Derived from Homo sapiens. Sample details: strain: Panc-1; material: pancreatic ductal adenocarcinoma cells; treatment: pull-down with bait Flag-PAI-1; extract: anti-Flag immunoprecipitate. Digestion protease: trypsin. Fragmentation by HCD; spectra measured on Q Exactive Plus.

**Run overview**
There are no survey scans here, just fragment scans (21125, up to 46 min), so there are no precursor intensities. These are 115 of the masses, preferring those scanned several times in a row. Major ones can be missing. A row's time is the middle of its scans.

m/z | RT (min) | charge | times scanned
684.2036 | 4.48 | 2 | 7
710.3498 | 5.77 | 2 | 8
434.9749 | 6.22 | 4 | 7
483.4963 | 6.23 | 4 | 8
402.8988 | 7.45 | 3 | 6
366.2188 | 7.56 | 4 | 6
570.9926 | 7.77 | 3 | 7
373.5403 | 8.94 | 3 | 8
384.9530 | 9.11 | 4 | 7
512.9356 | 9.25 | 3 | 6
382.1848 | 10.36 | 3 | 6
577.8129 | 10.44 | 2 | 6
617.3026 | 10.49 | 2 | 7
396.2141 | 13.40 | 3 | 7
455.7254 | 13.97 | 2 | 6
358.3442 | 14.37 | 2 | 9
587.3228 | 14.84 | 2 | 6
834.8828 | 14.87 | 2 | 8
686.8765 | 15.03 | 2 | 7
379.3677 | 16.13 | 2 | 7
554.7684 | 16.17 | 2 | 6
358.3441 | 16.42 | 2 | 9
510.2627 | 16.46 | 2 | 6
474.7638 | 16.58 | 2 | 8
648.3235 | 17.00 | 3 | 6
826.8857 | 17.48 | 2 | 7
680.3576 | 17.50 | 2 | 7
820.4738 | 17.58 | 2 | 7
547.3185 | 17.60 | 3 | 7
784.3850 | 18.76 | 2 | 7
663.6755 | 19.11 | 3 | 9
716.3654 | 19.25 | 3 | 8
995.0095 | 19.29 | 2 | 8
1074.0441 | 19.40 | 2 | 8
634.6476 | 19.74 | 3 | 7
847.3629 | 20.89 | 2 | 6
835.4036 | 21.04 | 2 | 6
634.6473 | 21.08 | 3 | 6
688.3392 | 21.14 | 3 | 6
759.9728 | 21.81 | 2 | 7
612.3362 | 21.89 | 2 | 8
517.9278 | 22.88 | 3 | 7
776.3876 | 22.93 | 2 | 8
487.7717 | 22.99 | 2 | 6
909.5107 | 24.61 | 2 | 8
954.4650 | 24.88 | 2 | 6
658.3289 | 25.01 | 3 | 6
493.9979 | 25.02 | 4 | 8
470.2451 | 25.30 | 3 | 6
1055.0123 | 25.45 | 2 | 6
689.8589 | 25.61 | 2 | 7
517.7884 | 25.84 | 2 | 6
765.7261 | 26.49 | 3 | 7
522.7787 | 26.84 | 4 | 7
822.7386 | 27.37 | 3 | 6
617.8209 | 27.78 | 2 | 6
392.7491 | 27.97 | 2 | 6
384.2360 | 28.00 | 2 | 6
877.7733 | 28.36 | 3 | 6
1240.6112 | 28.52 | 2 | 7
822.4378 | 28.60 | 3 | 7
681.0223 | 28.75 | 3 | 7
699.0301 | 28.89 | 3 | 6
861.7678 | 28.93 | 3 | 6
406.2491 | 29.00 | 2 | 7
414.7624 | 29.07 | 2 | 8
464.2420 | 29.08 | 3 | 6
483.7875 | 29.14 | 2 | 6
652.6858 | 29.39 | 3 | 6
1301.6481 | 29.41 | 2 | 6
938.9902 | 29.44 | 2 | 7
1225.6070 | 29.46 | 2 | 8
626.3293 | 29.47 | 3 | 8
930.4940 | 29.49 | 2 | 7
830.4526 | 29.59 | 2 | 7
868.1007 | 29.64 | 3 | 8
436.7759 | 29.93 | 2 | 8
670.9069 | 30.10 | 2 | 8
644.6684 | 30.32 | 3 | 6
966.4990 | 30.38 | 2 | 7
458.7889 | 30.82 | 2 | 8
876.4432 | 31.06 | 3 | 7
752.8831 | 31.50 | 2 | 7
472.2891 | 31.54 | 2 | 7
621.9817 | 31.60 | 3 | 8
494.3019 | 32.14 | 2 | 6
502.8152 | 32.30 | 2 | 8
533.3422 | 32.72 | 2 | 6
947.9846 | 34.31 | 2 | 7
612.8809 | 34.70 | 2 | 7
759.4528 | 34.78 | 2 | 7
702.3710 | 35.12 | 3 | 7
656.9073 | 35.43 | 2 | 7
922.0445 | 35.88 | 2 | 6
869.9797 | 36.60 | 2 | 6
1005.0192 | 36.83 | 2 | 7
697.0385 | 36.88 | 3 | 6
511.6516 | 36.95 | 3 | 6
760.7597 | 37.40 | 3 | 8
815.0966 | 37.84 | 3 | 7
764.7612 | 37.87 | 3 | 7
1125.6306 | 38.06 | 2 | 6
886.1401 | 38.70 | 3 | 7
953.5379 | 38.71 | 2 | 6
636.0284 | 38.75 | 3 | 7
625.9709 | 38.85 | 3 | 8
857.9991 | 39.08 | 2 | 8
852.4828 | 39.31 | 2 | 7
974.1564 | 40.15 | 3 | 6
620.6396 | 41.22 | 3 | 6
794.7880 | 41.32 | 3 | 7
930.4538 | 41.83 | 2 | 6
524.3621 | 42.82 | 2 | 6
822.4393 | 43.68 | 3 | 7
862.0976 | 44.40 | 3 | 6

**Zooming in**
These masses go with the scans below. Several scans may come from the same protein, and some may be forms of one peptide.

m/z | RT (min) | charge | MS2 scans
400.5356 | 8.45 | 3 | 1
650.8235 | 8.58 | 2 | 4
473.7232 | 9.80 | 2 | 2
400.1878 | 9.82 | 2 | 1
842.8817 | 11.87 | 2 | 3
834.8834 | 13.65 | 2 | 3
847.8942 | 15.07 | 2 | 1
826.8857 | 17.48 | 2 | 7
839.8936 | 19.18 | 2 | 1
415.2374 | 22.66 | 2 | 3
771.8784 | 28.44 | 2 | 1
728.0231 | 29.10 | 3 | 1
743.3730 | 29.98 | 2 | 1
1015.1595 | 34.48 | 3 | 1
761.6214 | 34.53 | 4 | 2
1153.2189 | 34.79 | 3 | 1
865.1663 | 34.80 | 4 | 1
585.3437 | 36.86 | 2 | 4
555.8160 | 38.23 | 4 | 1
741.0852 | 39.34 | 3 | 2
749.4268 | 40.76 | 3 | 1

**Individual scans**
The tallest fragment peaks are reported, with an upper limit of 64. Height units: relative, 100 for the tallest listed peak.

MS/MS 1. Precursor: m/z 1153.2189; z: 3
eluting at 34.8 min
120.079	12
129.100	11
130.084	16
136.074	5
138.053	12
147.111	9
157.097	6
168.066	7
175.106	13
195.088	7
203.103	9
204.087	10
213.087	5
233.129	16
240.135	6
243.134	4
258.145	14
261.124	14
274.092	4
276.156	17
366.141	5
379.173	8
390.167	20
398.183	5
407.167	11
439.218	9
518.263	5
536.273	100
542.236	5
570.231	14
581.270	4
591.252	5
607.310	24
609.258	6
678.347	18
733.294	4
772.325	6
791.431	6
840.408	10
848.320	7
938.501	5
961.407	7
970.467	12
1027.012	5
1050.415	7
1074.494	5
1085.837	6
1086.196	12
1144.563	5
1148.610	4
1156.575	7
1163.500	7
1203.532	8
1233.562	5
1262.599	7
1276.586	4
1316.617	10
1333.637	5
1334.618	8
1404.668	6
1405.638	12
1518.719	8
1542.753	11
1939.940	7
Match: TTPDGHYYDILELPYHGDTLSMFIAAPYEK
Confidence: 99%
Peak assignments: 120.079 (Imm-F), 130.084 (y1-17), 136.074 (Imm-Y), 147.111 (y1), 175.106 (a2), 195.088 (internal GH), 203.103 (b2), 213.087 (internal PD), 233.129 (internal PY-28), 240.135 (internal AAP), 243.134 (internal LE), 258.145 (y2-18), 261.124 (internal PY), 276.156 (y2), 390.167 (internal PYE), 398.183 (internal PYH), 407.167 (internal PDGH), 439.218 (y3), 518.263 (y4-18), 536.273 (y4), 570.231 (internal PDGHY), 581.270 (a6), 591.252 (b6-18), 607.310 (y5), 609.258 (b6), 678.347 (y6), 733.294 (internal PDGHYY), 772.325 (b7), 791.431 (y7), 840.408 (y15^2), 938.501 (y8), 970.467 (y17^2), 1027.012 (y18^2), 1050.415 (b9), 1156.575 (y10), 1163.500 (b10), 1276.586 (b11), 1405.638 (b12), 1518.719 (b13), 1542.753 (y14), 1939.940 (y17)

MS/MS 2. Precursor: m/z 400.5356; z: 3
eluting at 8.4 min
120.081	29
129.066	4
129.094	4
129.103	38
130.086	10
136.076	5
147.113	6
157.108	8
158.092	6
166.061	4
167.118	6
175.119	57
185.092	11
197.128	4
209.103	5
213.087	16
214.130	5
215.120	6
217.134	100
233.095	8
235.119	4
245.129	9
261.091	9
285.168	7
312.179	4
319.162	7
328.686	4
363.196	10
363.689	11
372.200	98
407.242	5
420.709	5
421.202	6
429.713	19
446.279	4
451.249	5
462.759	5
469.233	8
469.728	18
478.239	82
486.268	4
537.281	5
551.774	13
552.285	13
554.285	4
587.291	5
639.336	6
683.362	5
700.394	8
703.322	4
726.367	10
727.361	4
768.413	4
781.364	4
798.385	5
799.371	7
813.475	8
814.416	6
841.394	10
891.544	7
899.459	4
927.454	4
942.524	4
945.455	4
Match: PFPDSSTHRR
Confidence: 99%
Peak assignments: 120.081 (Imm-F), 157.108 (y1-18), 158.092 (y1-17), 175.119 (y1), 185.092 (internal PD-28), 213.087 (internal PD), 217.134 (a2), 245.129 (b2), 285.168 (y4^2), 319.162 (y8^3), 328.686 (y5^2), 363.196 (y6-18^2), 363.689 (y6-17^2), 372.200 (y6^2), 420.709 (y7-18^2), 421.202 (y7-17^2), 429.713 (y7^2), 451.249 (y3-17), 469.233 (y8-18^2), 469.728 (y8-17^2), 478.239 (y8^2), 551.774 (y9^2), 639.336 (y5-17), 726.367 (y6-17), 841.394 (y7-17)

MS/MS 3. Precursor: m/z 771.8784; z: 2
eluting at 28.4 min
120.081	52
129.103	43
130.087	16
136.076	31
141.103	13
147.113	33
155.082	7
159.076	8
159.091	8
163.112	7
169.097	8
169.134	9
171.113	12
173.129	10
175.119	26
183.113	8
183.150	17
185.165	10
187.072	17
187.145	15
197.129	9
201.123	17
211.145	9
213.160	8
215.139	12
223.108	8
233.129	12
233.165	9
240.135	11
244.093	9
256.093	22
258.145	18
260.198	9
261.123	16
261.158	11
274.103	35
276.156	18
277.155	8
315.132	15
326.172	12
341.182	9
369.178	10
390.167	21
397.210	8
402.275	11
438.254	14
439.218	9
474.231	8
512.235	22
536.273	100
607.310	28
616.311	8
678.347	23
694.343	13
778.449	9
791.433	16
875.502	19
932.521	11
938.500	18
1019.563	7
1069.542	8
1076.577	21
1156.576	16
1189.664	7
Relative to scan 1, the neutral mass is about 1914.89 Da lighter. Recurring here: scan 1's y2, y3, y4, y5, y6, y7, y8 and y10.
Match: GDTLSMFIAAPYEK
Confidence: 99%
Peak assignments: 120.081 (Imm-F), 129.103 (y1-18), 130.087 (y1-17), 136.076 (Imm-Y), 141.103 (internal AP-28), 147.113 (y1), 169.097 (internal AP), 173.129 (internal LS-28), 183.113 (internal LS-18), 187.145 (internal TL-28), 197.129 (internal TL-18), 201.123 (internal LS), 215.139 (internal TL), 233.129 (internal PY-28), 233.165 (internal FI-28), 240.135 (internal AAP), 256.093 (b3-18), 258.145 (y2-18), 261.123 (internal PY), 261.158 (internal FI), 274.103 (b3), 276.156 (y2), 369.178 (b4-18), 390.167 (internal PYE), 439.218 (y3), 536.273 (y4), 607.310 (y5), 678.347 (y6), 791.433 (y7), 938.500 (y8), 1069.542 (y9), 1156.576 (y10)

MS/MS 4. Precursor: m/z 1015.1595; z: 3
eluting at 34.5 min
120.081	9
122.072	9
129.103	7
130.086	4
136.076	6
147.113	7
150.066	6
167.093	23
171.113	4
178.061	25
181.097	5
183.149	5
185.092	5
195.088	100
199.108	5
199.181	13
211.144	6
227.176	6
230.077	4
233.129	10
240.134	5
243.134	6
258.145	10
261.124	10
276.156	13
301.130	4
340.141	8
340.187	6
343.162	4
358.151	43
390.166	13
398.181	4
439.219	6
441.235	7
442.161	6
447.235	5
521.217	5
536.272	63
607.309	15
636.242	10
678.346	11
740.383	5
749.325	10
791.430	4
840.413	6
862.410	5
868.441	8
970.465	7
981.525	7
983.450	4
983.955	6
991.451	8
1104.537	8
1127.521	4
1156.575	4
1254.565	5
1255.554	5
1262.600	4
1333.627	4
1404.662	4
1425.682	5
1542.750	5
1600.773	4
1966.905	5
Against scan 1, this peptide measures about 414.18 Da lighter. The peaks in common include that scan's y4, y5, y6, y7, y10, y14, y15^2 and y17^2. Shifted by that mass: that scan's b7 to 358.151 (b3 here), b9 to 636.242 (b5 here), b10 to 749.325 (b6 here), b11 to 862.410 (b7 here), b12 to 991.451 (b8 here).
Match: GHYYDILELPYHGDTLSMFIAAPYEK
Confidence: 99%
Peak assignments: 120.081 (Imm-F), 129.103 (y1-18), 130.086 (y1-17), 136.076 (Imm-Y), 147.113 (y1), 167.093 (a2), 183.149 (internal LP-28), 195.088 (b2), 199.181 (internal IL-28), 211.144 (internal LP), 227.176 (internal IL), 233.129 (internal PY-28), 240.134 (internal AAP), 243.134 (internal LE), 258.145 (y2-18), 261.124 (internal PY), 276.156 (y2), 301.130 (internal HY), 340.141 (b3-18), 340.187 (internal ELP), 358.151 (b3), 390.166 (internal PYE), 398.181 (internal PYH), 439.219 (y3), 442.161 (internal YYD), 521.217 (b4), 536.272 (y4), 607.309 (y5), 636.242 (b5), 678.346 (y6), 749.325 (b6), 791.430 (y7), 840.413 (y15^2), 862.410 (b7), 970.465 (y17^2), 991.451 (b8), 1104.537 (b9), 1156.575 (y10), 1542.750 (y14)

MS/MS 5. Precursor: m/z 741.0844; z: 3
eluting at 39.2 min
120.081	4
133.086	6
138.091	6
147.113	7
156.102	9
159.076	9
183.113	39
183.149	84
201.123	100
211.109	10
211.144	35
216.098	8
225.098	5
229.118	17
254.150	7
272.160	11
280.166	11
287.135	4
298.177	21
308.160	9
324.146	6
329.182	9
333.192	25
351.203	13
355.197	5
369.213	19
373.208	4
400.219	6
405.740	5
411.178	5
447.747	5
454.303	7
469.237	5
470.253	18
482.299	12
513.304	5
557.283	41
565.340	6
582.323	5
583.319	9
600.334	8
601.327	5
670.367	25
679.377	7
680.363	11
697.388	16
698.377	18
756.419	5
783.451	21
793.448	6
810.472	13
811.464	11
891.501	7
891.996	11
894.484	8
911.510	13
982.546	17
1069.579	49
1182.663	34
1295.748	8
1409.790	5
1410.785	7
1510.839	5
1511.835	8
Match: EVPLSALTNILSAQLISHWK at M+1
Confidence: 85%
Alternative assignments: EVPLSALTN[Deamidated]ILSAQLISHWK 5%
Peak assignments for the first candidate: 147.113 (y1), 159.076 (internal SA), 183.149 (internal PL-28), 201.123 (a2), 211.109 (b2-18), 211.144 (internal PL), 216.098 (internal TN), 225.098 (internal SH), 229.118 (b2), 254.150 (internal LSA-18), 272.160 (internal LSA), 287.135 (internal SAQ), 298.177 (a3), 308.160 (b3-18), 324.146 (internal HW), 329.182 (internal LTN), 333.192 (y2), 369.213 (internal PLSA), 373.208 (internal SALT), 400.219 (internal ALTN), 411.178 (internal SHW), 447.747 (y7-17^2), 470.253 (y3), 482.299 (internal PLSAL), 557.283 (y4), 583.319 (y10-17^2), 670.367 (y5), 783.451 (y6), 793.448 (b8-18), 891.501 (y16^2), 891.996 (y16^2 13C), 894.484 (y7-17), 911.510 (y7), 982.546 (y8), 1069.579 (y9), 1182.663 (y10), 1295.748 (y11), 1409.790 (y12), 1410.785 (y12 13C), 1510.839 (y13), 1511.835 (y13 13C)

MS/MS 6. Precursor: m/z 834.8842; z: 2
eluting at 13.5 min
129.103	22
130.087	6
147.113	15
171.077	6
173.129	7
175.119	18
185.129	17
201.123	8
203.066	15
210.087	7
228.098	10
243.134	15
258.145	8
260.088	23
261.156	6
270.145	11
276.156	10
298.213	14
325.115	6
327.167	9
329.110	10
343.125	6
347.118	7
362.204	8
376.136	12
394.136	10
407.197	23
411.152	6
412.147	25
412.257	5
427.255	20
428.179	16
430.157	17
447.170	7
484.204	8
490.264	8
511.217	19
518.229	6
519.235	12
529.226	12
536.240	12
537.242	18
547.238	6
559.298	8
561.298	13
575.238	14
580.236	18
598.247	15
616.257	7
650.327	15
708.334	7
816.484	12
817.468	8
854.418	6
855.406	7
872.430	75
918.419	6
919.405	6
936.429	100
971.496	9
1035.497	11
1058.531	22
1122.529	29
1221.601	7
Match: SDGSTVSVPMM[Oxidation]AQTNK
Confidence: 95%
Peak assignments: 129.103 (y1-18), 130.087 (y1-17), 147.113 (y1), 203.066 (b2), 260.088 (b3), 261.156 (y2), 329.110 (b4-18), 347.118 (b4), 362.204 (y3), 376.136 (internal PMM[Oxidation]), 430.157 (b5-18), 490.264 (y4), 529.226 (b6-18), 547.238 (b6), 561.298 (y5), 616.257 (b7-18), 708.334 (y6), 872.430 (y8-64), 918.419 (y8-18), 919.405 (y8-17), 936.429 (y8), 971.496 (y9-64), 1035.497 (y9), 1058.531 (y10-64), 1122.529 (y10), 1221.601 (y11)

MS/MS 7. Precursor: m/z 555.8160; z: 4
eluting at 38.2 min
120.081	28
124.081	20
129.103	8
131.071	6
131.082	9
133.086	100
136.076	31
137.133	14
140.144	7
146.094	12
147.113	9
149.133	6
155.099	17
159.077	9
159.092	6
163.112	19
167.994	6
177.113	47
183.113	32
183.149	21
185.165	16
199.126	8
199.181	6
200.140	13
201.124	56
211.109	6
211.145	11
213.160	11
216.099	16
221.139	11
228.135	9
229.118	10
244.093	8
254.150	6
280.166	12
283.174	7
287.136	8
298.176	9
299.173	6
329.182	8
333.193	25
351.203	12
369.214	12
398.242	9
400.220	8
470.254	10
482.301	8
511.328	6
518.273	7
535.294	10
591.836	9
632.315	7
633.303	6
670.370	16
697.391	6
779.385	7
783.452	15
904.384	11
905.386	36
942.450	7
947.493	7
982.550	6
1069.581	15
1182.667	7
Match: EVPLSALTNILSAQLISHWK
Confidence: 90%
Peak assignments: 129.103 (y1-18), 147.113 (y1), 159.092 (Imm-W), 201.124 (a2), 211.109 (b2-18), 229.118 (b2), 287.136 (internal SAQ), 298.176 (a3), 329.182 (internal LTN), 333.193 (y2), 369.214 (internal PLSA), 400.220 (internal ALTN), 470.254 (y3), 482.301 (internal PLSAL), 535.294 (y9^2), 591.836 (y10^2), 670.370 (y5), 783.452 (y6), 982.550 (y8), 1069.581 (y9), 1182.667 (y10)

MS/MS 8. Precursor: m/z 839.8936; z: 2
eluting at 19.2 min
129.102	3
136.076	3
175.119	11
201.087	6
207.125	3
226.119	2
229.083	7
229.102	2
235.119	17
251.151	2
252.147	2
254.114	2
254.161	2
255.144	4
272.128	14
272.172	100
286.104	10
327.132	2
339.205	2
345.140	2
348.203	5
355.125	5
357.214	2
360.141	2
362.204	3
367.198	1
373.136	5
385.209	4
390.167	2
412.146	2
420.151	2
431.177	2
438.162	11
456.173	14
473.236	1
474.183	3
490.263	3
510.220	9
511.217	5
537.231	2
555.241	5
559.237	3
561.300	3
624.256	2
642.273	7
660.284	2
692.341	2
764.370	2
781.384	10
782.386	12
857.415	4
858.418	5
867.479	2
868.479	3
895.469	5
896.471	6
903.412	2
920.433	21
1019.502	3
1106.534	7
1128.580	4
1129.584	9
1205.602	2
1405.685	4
Against scan 6, the neutral mass is about 10.02 Da heavier. Recurring here: scan 6's y3, y4 and y5.
Match: [Delta:H(2)C(2)]-SDGSTVSVPMMAQTNK
Confidence: 90%
Peak assignments: 129.102 (y1-18), 201.087 (a2), 229.083 (b2), 286.104 (b3), 345.140 (a4), 355.125 (b4-18), 360.141 (internal PMM), 362.204 (y3), 373.136 (b4), 431.177 (internal PMMA), 456.173 (b5-18), 473.236 (y4-17), 474.183 (b5), 490.263 (y4), 555.241 (b6-18), 559.237 (internal PMMAQ), 561.300 (y5), 642.273 (b7-18), 660.284 (b7), 692.341 (y6), 903.412 (y8-17), 920.433 (y8), 1019.502 (y9), 1106.534 (y10), 1205.602 (y11)

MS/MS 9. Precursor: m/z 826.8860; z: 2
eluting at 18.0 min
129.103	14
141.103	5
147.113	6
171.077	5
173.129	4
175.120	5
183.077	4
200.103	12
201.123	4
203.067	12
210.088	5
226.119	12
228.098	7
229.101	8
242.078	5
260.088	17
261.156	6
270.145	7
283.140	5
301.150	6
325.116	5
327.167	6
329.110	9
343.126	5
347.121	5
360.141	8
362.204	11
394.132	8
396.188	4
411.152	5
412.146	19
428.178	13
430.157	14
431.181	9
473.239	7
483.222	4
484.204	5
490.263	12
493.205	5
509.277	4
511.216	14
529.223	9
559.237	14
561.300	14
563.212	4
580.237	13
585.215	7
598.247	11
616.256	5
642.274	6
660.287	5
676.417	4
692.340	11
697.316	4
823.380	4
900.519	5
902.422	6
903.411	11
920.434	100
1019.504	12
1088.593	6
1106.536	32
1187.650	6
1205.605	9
Relative to scan 6, this peptide measures about 16.00 Da lighter. Shared peaks include scan 6's b2, b3, b4, y1, y2, y3, y4 and y5. Moved by the same mass: that scan's y6 to 692.340, y8 to 920.434, y9 to 1019.504, y10 to 1106.536, y11 to 1205.605.
Match: SDGSTVSVPMMAQTNK
Confidence: 99%
Peak assignments: 129.103 (y1-18), 147.113 (y1), 173.129 (internal TV-28), 200.103 (internal AQ), 201.123 (internal TV), 203.067 (b2), 229.101 (internal PM), 242.078 (b3-18), 260.088 (b3), 261.156 (y2), 283.140 (internal AQT-18), 301.150 (internal AQT), 329.110 (b4-18), 347.121 (b4), 360.141 (internal PMM), 362.204 (y3), 430.157 (b5-18), 431.181 (internal PMMA), 473.239 (y4-17), 490.263 (y4), 529.223 (b6-18), 559.237 (internal PMMAQ), 561.300 (y5), 616.256 (b7-18), 660.287 (internal PMMAQT), 692.340 (y6), 823.380 (y7), 902.422 (y8-18), 903.411 (y8-17), 920.434 (y8), 1019.504 (y9), 1106.536 (y10), 1205.605 (y11)

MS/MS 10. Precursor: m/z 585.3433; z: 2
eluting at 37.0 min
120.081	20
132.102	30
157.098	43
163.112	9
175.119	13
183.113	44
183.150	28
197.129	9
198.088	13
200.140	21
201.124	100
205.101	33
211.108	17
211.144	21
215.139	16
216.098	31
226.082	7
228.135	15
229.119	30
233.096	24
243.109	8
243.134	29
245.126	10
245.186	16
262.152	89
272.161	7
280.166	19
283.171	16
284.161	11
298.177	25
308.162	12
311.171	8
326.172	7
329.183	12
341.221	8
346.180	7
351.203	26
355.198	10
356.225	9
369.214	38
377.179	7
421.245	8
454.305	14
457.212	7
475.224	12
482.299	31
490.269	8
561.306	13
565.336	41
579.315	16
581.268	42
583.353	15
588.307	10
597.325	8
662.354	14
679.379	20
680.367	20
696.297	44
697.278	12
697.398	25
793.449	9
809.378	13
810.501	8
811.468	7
Match: EVPLSALTNIL
Confidence: 95%
Peak assignments: 132.102 (y1), 201.124 (a2), 211.108 (b2-18), 229.119 (b2), 245.186 (y2), 272.161 (internal LSA), 298.177 (a3), 308.162 (b3-18), 311.171 (internal LTN-18), 326.172 (b3), 329.183 (internal LTN), 341.221 (y3-18), 369.214 (internal PLSA), 421.245 (b4-18), 482.299 (internal PLSAL), 579.315 (b6-18), 597.325 (b6), 793.449 (b8-18)

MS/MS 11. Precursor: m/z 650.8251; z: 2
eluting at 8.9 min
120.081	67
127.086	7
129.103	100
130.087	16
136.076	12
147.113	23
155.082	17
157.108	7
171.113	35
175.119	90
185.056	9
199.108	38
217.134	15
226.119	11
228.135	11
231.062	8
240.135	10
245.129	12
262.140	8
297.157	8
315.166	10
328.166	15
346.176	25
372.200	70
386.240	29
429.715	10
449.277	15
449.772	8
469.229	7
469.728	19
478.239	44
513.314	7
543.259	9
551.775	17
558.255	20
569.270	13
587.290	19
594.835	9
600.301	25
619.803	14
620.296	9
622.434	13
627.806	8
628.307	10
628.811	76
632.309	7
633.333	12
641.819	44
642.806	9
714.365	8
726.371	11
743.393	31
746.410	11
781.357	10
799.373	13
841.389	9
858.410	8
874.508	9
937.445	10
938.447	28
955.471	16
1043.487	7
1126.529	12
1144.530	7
Compared with scan 2, this peptide measures about 101.05 Da heavier. Shared peaks include scan 2's y1, y6^2, y7^2, y8^2 and y9^2. Moved by the same mass: that scan's b2 to 346.176 (b3 here).
Match: TPFPDSSTHRR
Confidence: 99%
Peak assignments: 120.081 (Imm-F), 157.108 (y1-18), 171.113 (a2), 175.119 (y1), 199.108 (b2), 217.134 (internal PF-28), 245.129 (internal PF), 328.166 (b3-18), 346.176 (b3), 372.200 (y6^2), 429.715 (y7^2), 469.229 (y8-18^2), 469.728 (y8-17^2), 478.239 (y8^2), 543.259 (y9-17^2), 551.775 (y9^2), 558.255 (b5), 600.301 (y10^2), 641.819 (parent-18^2), 726.371 (y6-17), 743.393 (y6), 841.389 (y7-17), 938.447 (y8-17), 955.471 (y8), 1126.529 (b10)

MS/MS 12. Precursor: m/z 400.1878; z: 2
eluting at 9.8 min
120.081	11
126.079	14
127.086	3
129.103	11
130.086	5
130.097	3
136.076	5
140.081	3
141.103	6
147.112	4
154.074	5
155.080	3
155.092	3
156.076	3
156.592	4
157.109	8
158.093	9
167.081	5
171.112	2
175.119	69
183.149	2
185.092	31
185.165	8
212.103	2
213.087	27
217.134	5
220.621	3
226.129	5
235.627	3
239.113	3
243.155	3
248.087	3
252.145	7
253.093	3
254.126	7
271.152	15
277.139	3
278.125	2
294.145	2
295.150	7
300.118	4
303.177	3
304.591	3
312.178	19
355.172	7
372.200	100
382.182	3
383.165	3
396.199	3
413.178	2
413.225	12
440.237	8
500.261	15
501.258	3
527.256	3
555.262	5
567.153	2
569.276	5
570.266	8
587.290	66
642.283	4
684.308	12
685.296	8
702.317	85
Match: PDSSTHR
Confidence: 99%
Peak assignments: 157.109 (y1-18), 158.093 (y1-17), 175.119 (y1), 185.092 (a2), 213.087 (b2), 239.113 (internal TH), 294.145 (y5^2), 295.150 (y2-17), 300.118 (b3), 312.178 (y2), 396.199 (y3-17), 413.178 (internal SSTH), 413.225 (y3), 500.261 (y4), 569.276 (y5-18), 570.266 (y5-17), 587.290 (y5), 684.308 (y6-18), 685.296 (y6-17), 702.317 (y6)

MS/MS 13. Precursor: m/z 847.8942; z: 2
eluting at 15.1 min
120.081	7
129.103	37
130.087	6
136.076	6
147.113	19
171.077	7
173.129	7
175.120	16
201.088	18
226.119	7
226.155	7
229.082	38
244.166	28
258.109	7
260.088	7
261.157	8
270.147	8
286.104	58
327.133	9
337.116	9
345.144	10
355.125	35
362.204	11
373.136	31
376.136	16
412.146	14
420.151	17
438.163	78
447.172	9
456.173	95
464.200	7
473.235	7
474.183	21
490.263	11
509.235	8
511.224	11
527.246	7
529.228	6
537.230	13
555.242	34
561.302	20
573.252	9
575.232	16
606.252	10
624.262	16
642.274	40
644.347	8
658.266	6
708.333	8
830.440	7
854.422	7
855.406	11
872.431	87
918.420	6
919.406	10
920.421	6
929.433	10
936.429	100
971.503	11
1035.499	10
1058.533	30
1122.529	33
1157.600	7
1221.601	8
Against scan 8, the neutral mass is about 16.00 Da heavier. Recurring here: scan 8's b2, b3, b4, b5, y3, y4 and y5. Shifted by that mass: that scan's y6 to 708.333, y8 to 936.429, y9 to 1035.499, y10 to 1122.529, y11 to 1221.601.
Match: [Delta:H(2)C(2)]-SDGSTVSVPMM[Oxidation]AQTNK
Confidence: 85%
Alternative assignments: something unlisted 15%
Peak assignments: 129.103 (y1-18), 130.087 (y1-17), 147.113 (y1), 201.088 (a2), 229.082 (b2), 258.109 (a3), 260.088 (internal DGS), 261.157 (y2), 286.104 (b3), 345.144 (a4), 355.125 (b4-18), 362.204 (y3), 373.136 (b4), 376.136 (internal PMM[Oxidation]), 447.172 (internal PMM[Oxidation]A), 456.173 (b5-18), 473.235 (y4-17), 474.183 (b5), 490.263 (y4), 555.242 (b6-18), 561.302 (y5), 573.252 (b6), 575.232 (internal PMM[Oxidation]AQ), 642.274 (b7-18), 708.333 (y6), 872.431 (y8-64), 918.420 (y8-18), 919.406 (y8-17), 936.429 (y8), 971.503 (y9-64), 1035.499 (y9), 1058.533 (y10-64), 1122.529 (y10), 1157.600 (y11-64), 1221.601 (y11)

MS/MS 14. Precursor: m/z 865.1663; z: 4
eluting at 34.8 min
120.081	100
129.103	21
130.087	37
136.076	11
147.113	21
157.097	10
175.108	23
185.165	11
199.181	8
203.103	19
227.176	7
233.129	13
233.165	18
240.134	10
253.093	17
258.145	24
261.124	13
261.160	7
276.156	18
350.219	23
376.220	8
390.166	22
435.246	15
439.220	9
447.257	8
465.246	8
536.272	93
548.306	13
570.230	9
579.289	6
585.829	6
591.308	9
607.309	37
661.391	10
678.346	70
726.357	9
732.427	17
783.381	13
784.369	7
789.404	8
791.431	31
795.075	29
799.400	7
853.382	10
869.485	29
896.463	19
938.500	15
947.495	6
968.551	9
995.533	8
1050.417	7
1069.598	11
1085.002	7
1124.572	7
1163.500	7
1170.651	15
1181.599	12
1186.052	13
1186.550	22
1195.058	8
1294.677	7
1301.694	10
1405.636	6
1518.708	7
The same neutral mass as scan 1, in a different charge state and at about the same time. Recurring here: that scan's y1, y2, y3, y4, y5, y6, y7 and y8.
Match: TTPDGHYYDILELPYHGDTLSMFIAAPYEK
Confidence: 90%
Peak assignments: 120.081 (Imm-F), 129.103 (y1-18), 130.087 (y1-17), 136.076 (Imm-Y), 147.113 (y1), 175.108 (a2), 199.181 (internal IL-28), 203.103 (b2), 227.176 (internal IL), 233.129 (internal PY-28), 233.165 (internal FI-28), 240.134 (internal AAP), 258.145 (y2-18), 261.124 (internal PY), 261.160 (internal FI), 276.156 (y2), 390.166 (internal PYE), 439.220 (y3), 536.272 (y4), 570.230 (internal PDGHY), 607.309 (y5), 678.346 (y6), 791.431 (y7), 938.500 (y8), 1050.417 (b9), 1163.500 (b10), 1186.052 (b21-18^2), 1186.550 (b21-18^2 13C), 1195.058 (b21^2), 1405.636 (b12), 1518.708 (b13)

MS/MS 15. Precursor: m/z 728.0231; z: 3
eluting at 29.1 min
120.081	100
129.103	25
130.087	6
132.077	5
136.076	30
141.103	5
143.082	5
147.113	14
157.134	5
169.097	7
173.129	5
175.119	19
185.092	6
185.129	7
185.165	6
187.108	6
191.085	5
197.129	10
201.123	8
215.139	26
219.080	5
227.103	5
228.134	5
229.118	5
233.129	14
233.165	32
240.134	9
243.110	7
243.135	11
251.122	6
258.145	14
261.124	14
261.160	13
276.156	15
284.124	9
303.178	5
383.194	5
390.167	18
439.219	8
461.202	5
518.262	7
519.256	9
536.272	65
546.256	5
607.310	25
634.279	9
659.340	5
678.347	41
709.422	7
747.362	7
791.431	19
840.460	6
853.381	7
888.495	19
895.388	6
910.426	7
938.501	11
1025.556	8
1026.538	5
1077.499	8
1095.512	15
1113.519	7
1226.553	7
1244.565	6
Against scan 3, this peptide measures about 639.31 Da heavier. Shared peaks include scan 3's y1, y2, y3, y4, y5, y6, y7 and y8.
Match: ELPYHGDTLSMFIAAPYEK
Confidence: 99%
Peak assignments: 120.081 (Imm-F), 129.103 (y1-18), 130.087 (y1-17), 136.076 (Imm-Y), 141.103 (internal AP-28), 143.082 (internal AA), 147.113 (y1), 157.134 (internal IA-28), 169.097 (internal AP), 173.129 (internal LS-28), 185.129 (internal IA), 191.085 (internal SM-28), 201.123 (internal LS), 215.139 (a2), 219.080 (internal SM), 233.129 (internal PY-28), 233.165 (internal FI-28), 240.134 (internal AAP), 243.135 (b2), 258.145 (y2-18), 261.124 (internal PY), 261.160 (internal FI), 276.156 (y2), 390.167 (internal PYE), 439.219 (y3), 461.202 (internal APYE), 518.262 (y4-18), 536.272 (y4), 607.310 (y5), 678.347 (y6), 791.431 (y7), 895.388 (b8-18), 938.501 (y8), 1095.512 (b10-18), 1113.519 (b10), 1226.553 (b11-18), 1244.565 (b11)

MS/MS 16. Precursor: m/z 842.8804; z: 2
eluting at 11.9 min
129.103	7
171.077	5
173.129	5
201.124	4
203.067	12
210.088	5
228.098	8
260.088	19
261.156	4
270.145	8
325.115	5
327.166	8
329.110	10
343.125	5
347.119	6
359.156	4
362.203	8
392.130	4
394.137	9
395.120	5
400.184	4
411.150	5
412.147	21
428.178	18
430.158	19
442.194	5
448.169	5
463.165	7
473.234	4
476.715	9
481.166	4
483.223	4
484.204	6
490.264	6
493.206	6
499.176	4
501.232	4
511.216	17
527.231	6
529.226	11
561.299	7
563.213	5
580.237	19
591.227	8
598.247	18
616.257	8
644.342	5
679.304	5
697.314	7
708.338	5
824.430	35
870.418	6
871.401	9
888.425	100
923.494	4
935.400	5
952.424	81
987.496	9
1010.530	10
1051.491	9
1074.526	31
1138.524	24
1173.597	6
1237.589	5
Against scan 6, this peptide measures about 15.99 Da heavier. Shared peaks include scan 6's b2, b3, b4, y2, y3, y4, y5 and y6. Moved by the same mass: scan 6's y8 to 952.424, y9 to 1051.491, y10 to 1138.524, y11 to 1237.589.
Match: SDGSTVSVPM[Oxidation]M[Oxidation]AQTNK
Confidence: 99%
Peak assignments: 129.103 (y1-18), 203.067 (b2), 260.088 (b3), 261.156 (y2), 329.110 (b4-18), 347.119 (b4), 362.203 (y3), 392.130 (internal PM[Oxidation]M[Oxidation]), 430.158 (b5-18), 448.169 (b5), 473.234 (y4-17), 476.715 (y8^2), 490.264 (y4), 529.226 (b6-18), 561.299 (y5), 591.227 (internal PM[Oxidation]M[Oxidation]AQ), 616.257 (b7-18), 708.338 (y6), 888.425 (y8-64), 935.400 (y8-17), 952.424 (y8), 987.496 (y9-64), 1051.491 (y9), 1074.526 (y10-64), 1138.524 (y10), 1173.597 (y11-64), 1237.589 (y11)

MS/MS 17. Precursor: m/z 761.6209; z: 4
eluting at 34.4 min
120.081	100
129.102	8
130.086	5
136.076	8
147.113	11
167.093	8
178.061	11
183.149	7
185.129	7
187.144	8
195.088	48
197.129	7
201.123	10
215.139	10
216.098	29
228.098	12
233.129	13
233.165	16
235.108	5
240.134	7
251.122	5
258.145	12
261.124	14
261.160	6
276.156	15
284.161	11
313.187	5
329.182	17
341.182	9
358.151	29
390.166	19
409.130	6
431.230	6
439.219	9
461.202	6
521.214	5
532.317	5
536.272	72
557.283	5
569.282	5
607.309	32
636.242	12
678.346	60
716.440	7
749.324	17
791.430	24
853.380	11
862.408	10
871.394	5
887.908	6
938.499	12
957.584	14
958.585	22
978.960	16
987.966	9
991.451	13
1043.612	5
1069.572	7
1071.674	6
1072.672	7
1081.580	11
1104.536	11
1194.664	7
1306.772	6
Same neutral mass as scan 4, in a different charge state and at about the same time. Recurring here: scan 4's b9, y1, y2, y3, y4, y5, y6 and y7.
Match: GHYYDILELPYHGDTLSMFIAAPYEK
Confidence: 99%
Peak assignments: 120.081 (Imm-F), 129.102 (y1-18), 130.086 (y1-17), 136.076 (Imm-Y), 147.113 (y1), 167.093 (a2), 185.129 (internal IA), 187.144 (internal TL-28), 195.088 (b2), 197.129 (internal TL-18), 201.123 (internal LS), 215.139 (internal TL), 233.129 (internal PY-28), 233.165 (internal FI-28), 240.134 (internal AAP), 258.145 (y2-18), 261.124 (internal PY), 261.160 (internal FI), 276.156 (y2), 358.151 (b3), 390.166 (internal PYE), 439.219 (y3), 461.202 (internal APYE), 521.214 (b4), 536.272 (y4), 607.309 (y5), 636.242 (b5), 678.346 (y6), 749.324 (b6), 791.430 (y7), 862.408 (b7), 887.908 (b15^2), 938.499 (y8), 978.960 (b17-18^2), 987.966 (b17^2), 991.451 (b8), 1104.536 (b9)

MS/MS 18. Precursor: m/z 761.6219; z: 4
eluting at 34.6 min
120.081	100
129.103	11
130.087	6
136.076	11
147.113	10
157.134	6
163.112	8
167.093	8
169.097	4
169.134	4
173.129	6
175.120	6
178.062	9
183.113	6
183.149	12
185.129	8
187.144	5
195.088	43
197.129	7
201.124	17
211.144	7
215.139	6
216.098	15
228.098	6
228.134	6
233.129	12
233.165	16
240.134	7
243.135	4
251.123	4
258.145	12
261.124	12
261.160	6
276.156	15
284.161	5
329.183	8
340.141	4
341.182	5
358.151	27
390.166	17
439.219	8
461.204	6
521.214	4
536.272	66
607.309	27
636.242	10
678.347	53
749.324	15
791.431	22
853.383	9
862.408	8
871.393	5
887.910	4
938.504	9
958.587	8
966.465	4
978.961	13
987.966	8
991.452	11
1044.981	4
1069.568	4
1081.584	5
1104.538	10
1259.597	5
The same neutral mass as scan 4, at another charge and at about the same time. The peaks in common include scan 4's b9, y1, y2, y3, y4, y5, y6 and y7.
Match: GHYYDILELPYHGDTLSMFIAAPYEK
Confidence: 99%
Peak assignments: 120.081 (Imm-F), 129.103 (y1-18), 130.087 (y1-17), 136.076 (Imm-Y), 147.113 (y1), 157.134 (internal IA-28), 167.093 (a2), 169.097 (internal AP), 173.129 (internal LS-28), 183.113 (internal LS-18), 183.149 (internal LP-28), 185.129 (internal IA), 187.144 (internal TL-28), 195.088 (b2), 197.129 (internal TL-18), 201.124 (internal LS), 211.144 (internal LP), 215.139 (internal TL), 233.129 (internal PY-28), 233.165 (internal FI-28), 240.134 (internal AAP), 243.135 (internal LE), 258.145 (y2-18), 261.124 (internal PY), 261.160 (internal FI), 276.156 (y2), 340.141 (b3-18), 358.151 (b3), 390.166 (internal PYE), 439.219 (y3), 461.204 (internal APYE), 521.214 (b4), 536.272 (y4), 607.309 (y5), 636.242 (b5), 678.347 (y6), 749.324 (b6), 791.431 (y7), 862.408 (b7), 887.910 (b15^2), 938.504 (y8), 978.961 (b17-18^2), 987.966 (b17^2), 991.452 (b8), 1104.538 (b9)

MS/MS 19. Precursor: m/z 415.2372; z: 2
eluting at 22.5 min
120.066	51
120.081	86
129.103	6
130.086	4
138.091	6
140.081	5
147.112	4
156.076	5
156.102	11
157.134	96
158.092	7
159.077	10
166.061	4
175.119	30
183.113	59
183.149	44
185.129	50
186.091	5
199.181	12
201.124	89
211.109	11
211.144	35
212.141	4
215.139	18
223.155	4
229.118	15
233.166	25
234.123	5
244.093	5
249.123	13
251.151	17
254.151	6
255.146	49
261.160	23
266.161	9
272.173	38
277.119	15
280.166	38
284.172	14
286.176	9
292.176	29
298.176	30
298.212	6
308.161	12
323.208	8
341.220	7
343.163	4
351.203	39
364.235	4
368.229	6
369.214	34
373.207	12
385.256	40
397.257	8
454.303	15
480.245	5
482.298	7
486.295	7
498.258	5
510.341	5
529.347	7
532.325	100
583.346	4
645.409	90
Match: EVPLSALT
Confidence: 30%
Alternative assignments: something unlisted 70%
Peak assignments: 120.066 (y1), 201.124 (a2), 211.109 (b2-18), 215.139 (y2-18), 229.118 (b2), 286.176 (y3-18), 298.176 (a3), 308.161 (b3-18), 373.207 (y4-18), 486.295 (y5-18), 583.346 (y6-18)

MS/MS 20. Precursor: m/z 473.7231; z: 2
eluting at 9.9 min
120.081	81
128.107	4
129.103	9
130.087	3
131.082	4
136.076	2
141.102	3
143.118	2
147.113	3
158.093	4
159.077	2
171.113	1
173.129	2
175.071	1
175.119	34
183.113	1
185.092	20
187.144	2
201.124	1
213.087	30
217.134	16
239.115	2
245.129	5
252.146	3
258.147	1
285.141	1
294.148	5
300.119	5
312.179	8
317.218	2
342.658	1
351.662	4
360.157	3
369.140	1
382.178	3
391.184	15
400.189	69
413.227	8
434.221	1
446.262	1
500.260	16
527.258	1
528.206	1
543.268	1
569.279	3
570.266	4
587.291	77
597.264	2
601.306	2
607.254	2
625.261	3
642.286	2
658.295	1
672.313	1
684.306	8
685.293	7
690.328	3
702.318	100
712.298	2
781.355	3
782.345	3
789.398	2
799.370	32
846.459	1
Relative to scan 12, this peptide measures about 147.07 Da heavier. Shared peaks include scan 12's y1, y2, y3, y4, y5, y5^2 and y6. Moved by the same mass: scan 12's b2 to 360.157 (b3 here).
Match: FPDSSTHR
Confidence: 99%
Peak assignments: 120.081 (Imm-F), 158.093 (y1-17), 175.071 (internal SS), 175.119 (y1), 185.092 (internal PD-28), 213.087 (internal PD), 217.134 (a2), 239.115 (internal TH), 245.129 (b2), 285.141 (y5-18^2), 294.148 (y5^2), 300.119 (internal PDS), 312.179 (y2), 342.658 (y6-18^2), 351.662 (y6^2), 360.157 (b3), 391.184 (y7-18^2), 400.189 (y7^2), 413.227 (y3), 500.260 (y4), 569.279 (y5-18), 570.266 (y5-17), 587.291 (y5), 625.261 (internal PDSSTH), 684.306 (y6-18), 685.293 (y6-17), 702.318 (y6), 781.355 (y7-18), 782.345 (y7-17), 799.370 (y7)

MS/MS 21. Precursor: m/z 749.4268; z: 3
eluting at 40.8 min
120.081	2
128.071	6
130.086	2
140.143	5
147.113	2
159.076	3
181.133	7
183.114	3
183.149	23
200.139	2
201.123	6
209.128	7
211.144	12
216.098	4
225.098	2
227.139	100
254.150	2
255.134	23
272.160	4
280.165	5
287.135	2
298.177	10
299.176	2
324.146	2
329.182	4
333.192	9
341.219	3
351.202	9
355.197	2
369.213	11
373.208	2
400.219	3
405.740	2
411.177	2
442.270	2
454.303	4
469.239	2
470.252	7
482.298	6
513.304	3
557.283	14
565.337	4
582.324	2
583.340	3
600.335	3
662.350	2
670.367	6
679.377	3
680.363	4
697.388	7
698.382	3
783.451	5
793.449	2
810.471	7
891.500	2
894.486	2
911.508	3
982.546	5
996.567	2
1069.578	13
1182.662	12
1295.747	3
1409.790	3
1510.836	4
Relative to scan 7, the neutral mass is about 26.02 Da heavier. Recurring here: that scan's y1, y2, y3, y5, y6, y8, y9 and y10.
Match: [Delta:H(2)C(2)]-EVPLSALTNILSAQLISHWK
Confidence: 85%
Alternative assignments: something unlisted 15%
Peak assignments: 128.071 (a1), 130.086 (y1-17), 147.113 (y1), 159.076 (internal SA), 183.114 (internal LS-18), 183.149 (internal PL-28), 201.123 (internal LS), 211.144 (internal PL), 216.098 (internal TN), 225.098 (internal SH), 227.139 (a2), 254.150 (internal LSA-18), 255.134 (b2), 272.160 (internal LSA), 280.165 (internal PLS-18), 287.135 (internal SAQ), 298.177 (internal PLS), 324.146 (internal HW), 329.182 (internal LTN), 333.192 (y2), 341.219 (internal NIL), 369.213 (internal PLSA), 373.208 (internal SALT), 400.219 (internal ALTN), 411.177 (internal SHW), 470.252 (y3), 482.298 (internal PLSAL), 557.283 (y4), 583.340 (internal PLSALT), 670.367 (y5), 783.451 (y6), 891.500 (y16^2), 894.486 (y7-17), 911.508 (y7), 982.546 (y8), 996.567 (y18^2), 1069.578 (y9), 1182.662 (y10), 1295.747 (y11), 1409.790 (y12), 1510.836 (y13)

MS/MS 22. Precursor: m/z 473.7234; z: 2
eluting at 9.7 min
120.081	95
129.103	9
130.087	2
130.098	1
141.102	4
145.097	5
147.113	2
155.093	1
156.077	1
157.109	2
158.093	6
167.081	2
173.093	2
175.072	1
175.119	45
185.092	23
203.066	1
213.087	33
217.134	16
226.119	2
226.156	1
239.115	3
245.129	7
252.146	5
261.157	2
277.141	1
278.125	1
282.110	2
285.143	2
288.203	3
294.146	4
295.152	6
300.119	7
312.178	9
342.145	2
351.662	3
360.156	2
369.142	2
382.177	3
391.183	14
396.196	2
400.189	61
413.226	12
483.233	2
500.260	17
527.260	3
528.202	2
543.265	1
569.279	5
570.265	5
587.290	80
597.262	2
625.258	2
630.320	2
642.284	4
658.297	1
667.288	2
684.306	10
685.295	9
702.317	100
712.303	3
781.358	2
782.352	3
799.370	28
The same precursor as scan 20 and at about the same time. The peaks in common include scan 20's y3, y4, y5, y5^2, y6, y6^2, y7 and y7^2.
Match: FPDSSTHR
Confidence: 99%
Peak assignments: 120.081 (Imm-F), 157.109 (y1-18), 158.093 (y1-17), 175.072 (internal SS), 175.119 (y1), 185.092 (internal PD-28), 203.066 (internal DS), 213.087 (internal PD), 217.134 (a2), 239.115 (internal TH), 245.129 (b2), 282.110 (internal PDS-18), 285.143 (y5-18^2), 294.146 (y5^2), 295.152 (y2-17), 300.119 (internal PDS), 312.178 (y2), 342.145 (b3-18), 351.662 (y6^2), 360.156 (b3), 391.183 (y7-18^2), 396.196 (y3-17), 400.189 (y7^2), 413.226 (y3), 483.233 (y4-17), 500.260 (y4), 569.279 (y5-18), 570.265 (y5-17), 587.290 (y5), 625.258 (internal PDSSTH), 684.306 (y6-18), 685.295 (y6-17), 702.317 (y6), 781.358 (y7-18), 799.370 (y7)

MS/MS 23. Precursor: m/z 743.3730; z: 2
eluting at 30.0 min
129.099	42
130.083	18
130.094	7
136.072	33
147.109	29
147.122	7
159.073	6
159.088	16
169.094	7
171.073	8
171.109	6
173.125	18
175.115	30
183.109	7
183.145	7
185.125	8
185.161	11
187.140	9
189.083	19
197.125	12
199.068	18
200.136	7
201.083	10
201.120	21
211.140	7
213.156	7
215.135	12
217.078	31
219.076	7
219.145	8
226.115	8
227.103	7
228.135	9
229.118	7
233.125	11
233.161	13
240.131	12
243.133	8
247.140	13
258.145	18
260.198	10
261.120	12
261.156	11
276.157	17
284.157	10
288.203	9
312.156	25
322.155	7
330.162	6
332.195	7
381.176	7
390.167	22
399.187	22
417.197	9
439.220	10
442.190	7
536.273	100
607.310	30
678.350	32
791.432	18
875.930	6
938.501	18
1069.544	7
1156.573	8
Against scan 3, the neutral mass is about 57.01 Da lighter. Shared peaks include that scan's y3, y4, y5, y6, y7, y8, y9 and y10.
Match: DTLSMFIAAPYEK
Confidence: 99%
Peak assignments: 258.145 (y2-18), 276.157 (y2), 312.156 (b3-18), 330.162 (b3), 390.167 (internal PYE), 399.187 (b4-18), 417.197 (b4), 439.220 (y3), 536.273 (y4), 607.310 (y5), 678.350 (y6), 791.432 (y7), 938.501 (y8), 1069.544 (y9), 1156.573 (y10)

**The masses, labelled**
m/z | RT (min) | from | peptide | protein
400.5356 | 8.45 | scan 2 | PFPDSSTHRR | SERPINE1
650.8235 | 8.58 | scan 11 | TPFPDSSTHRR | SERPINE1
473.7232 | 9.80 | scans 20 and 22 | FPDSSTHR | SERPINE1
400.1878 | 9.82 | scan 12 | PDSSTHR | SERPINE1
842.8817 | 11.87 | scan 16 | SDGSTVSVPM[Oxidation]M[Oxidation]AQTNK | SERPINE1
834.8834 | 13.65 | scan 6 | SDGSTVSVPMM[Oxidation]AQTNK | SERPINE1
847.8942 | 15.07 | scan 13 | [Delta:H(2)C(2)]-SDGSTVSVPMM[Oxidation]AQTNK | SERPINE1
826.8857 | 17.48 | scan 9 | SDGSTVSVPMMAQTNK | SERPINE1
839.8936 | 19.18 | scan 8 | [Delta:H(2)C(2)]-SDGSTVSVPMMAQTNK | SERPINE1
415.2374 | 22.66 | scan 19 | EVPLSALT (only a guess) | SERPINE1, if the peptide is right
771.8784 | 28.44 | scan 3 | GDTLSMFIAAPYEK | SERPINE1
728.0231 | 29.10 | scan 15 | ELPYHGDTLSMFIAAPYEK | SERPINE1
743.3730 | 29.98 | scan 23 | DTLSMFIAAPYEK | SERPINE1
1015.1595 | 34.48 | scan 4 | GHYYDILELPYHGDTLSMFIAAPYEK | SERPINE1
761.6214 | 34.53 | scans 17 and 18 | GHYYDILELPYHGDTLSMFIAAPYEK | SERPINE1
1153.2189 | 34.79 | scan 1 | TTPDGHYYDILELPYHGDTLSMFIAAPYEK | SERPINE1
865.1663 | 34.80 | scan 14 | TTPDGHYYDILELPYHGDTLSMFIAAPYEK | SERPINE1
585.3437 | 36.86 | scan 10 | EVPLSALTNIL | SERPINE1
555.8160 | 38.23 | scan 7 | EVPLSALTNILSAQLISHWK | SERPINE1
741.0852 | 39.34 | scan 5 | EVPLSALTNILSAQLISHWK at M+1 | SERPINE1
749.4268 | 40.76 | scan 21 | [Delta:H(2)C(2)]-EVPLSALTNILSAQLISHWK | SERPINE1

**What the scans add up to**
- Scans 1, 2, 3, 4, 5, 6, 7, 8, 9, 10, 11, 12, 13, 14, 15, 16, 17, 18, 20, 21, 22 and 23: 12 peptides of Plasminogen activator inhibitor 1 (SERPINE1, P05121). These scans cover residues 200-210, 215-230 and 237-286 of its 402 residues. Scan 19 may belong here too.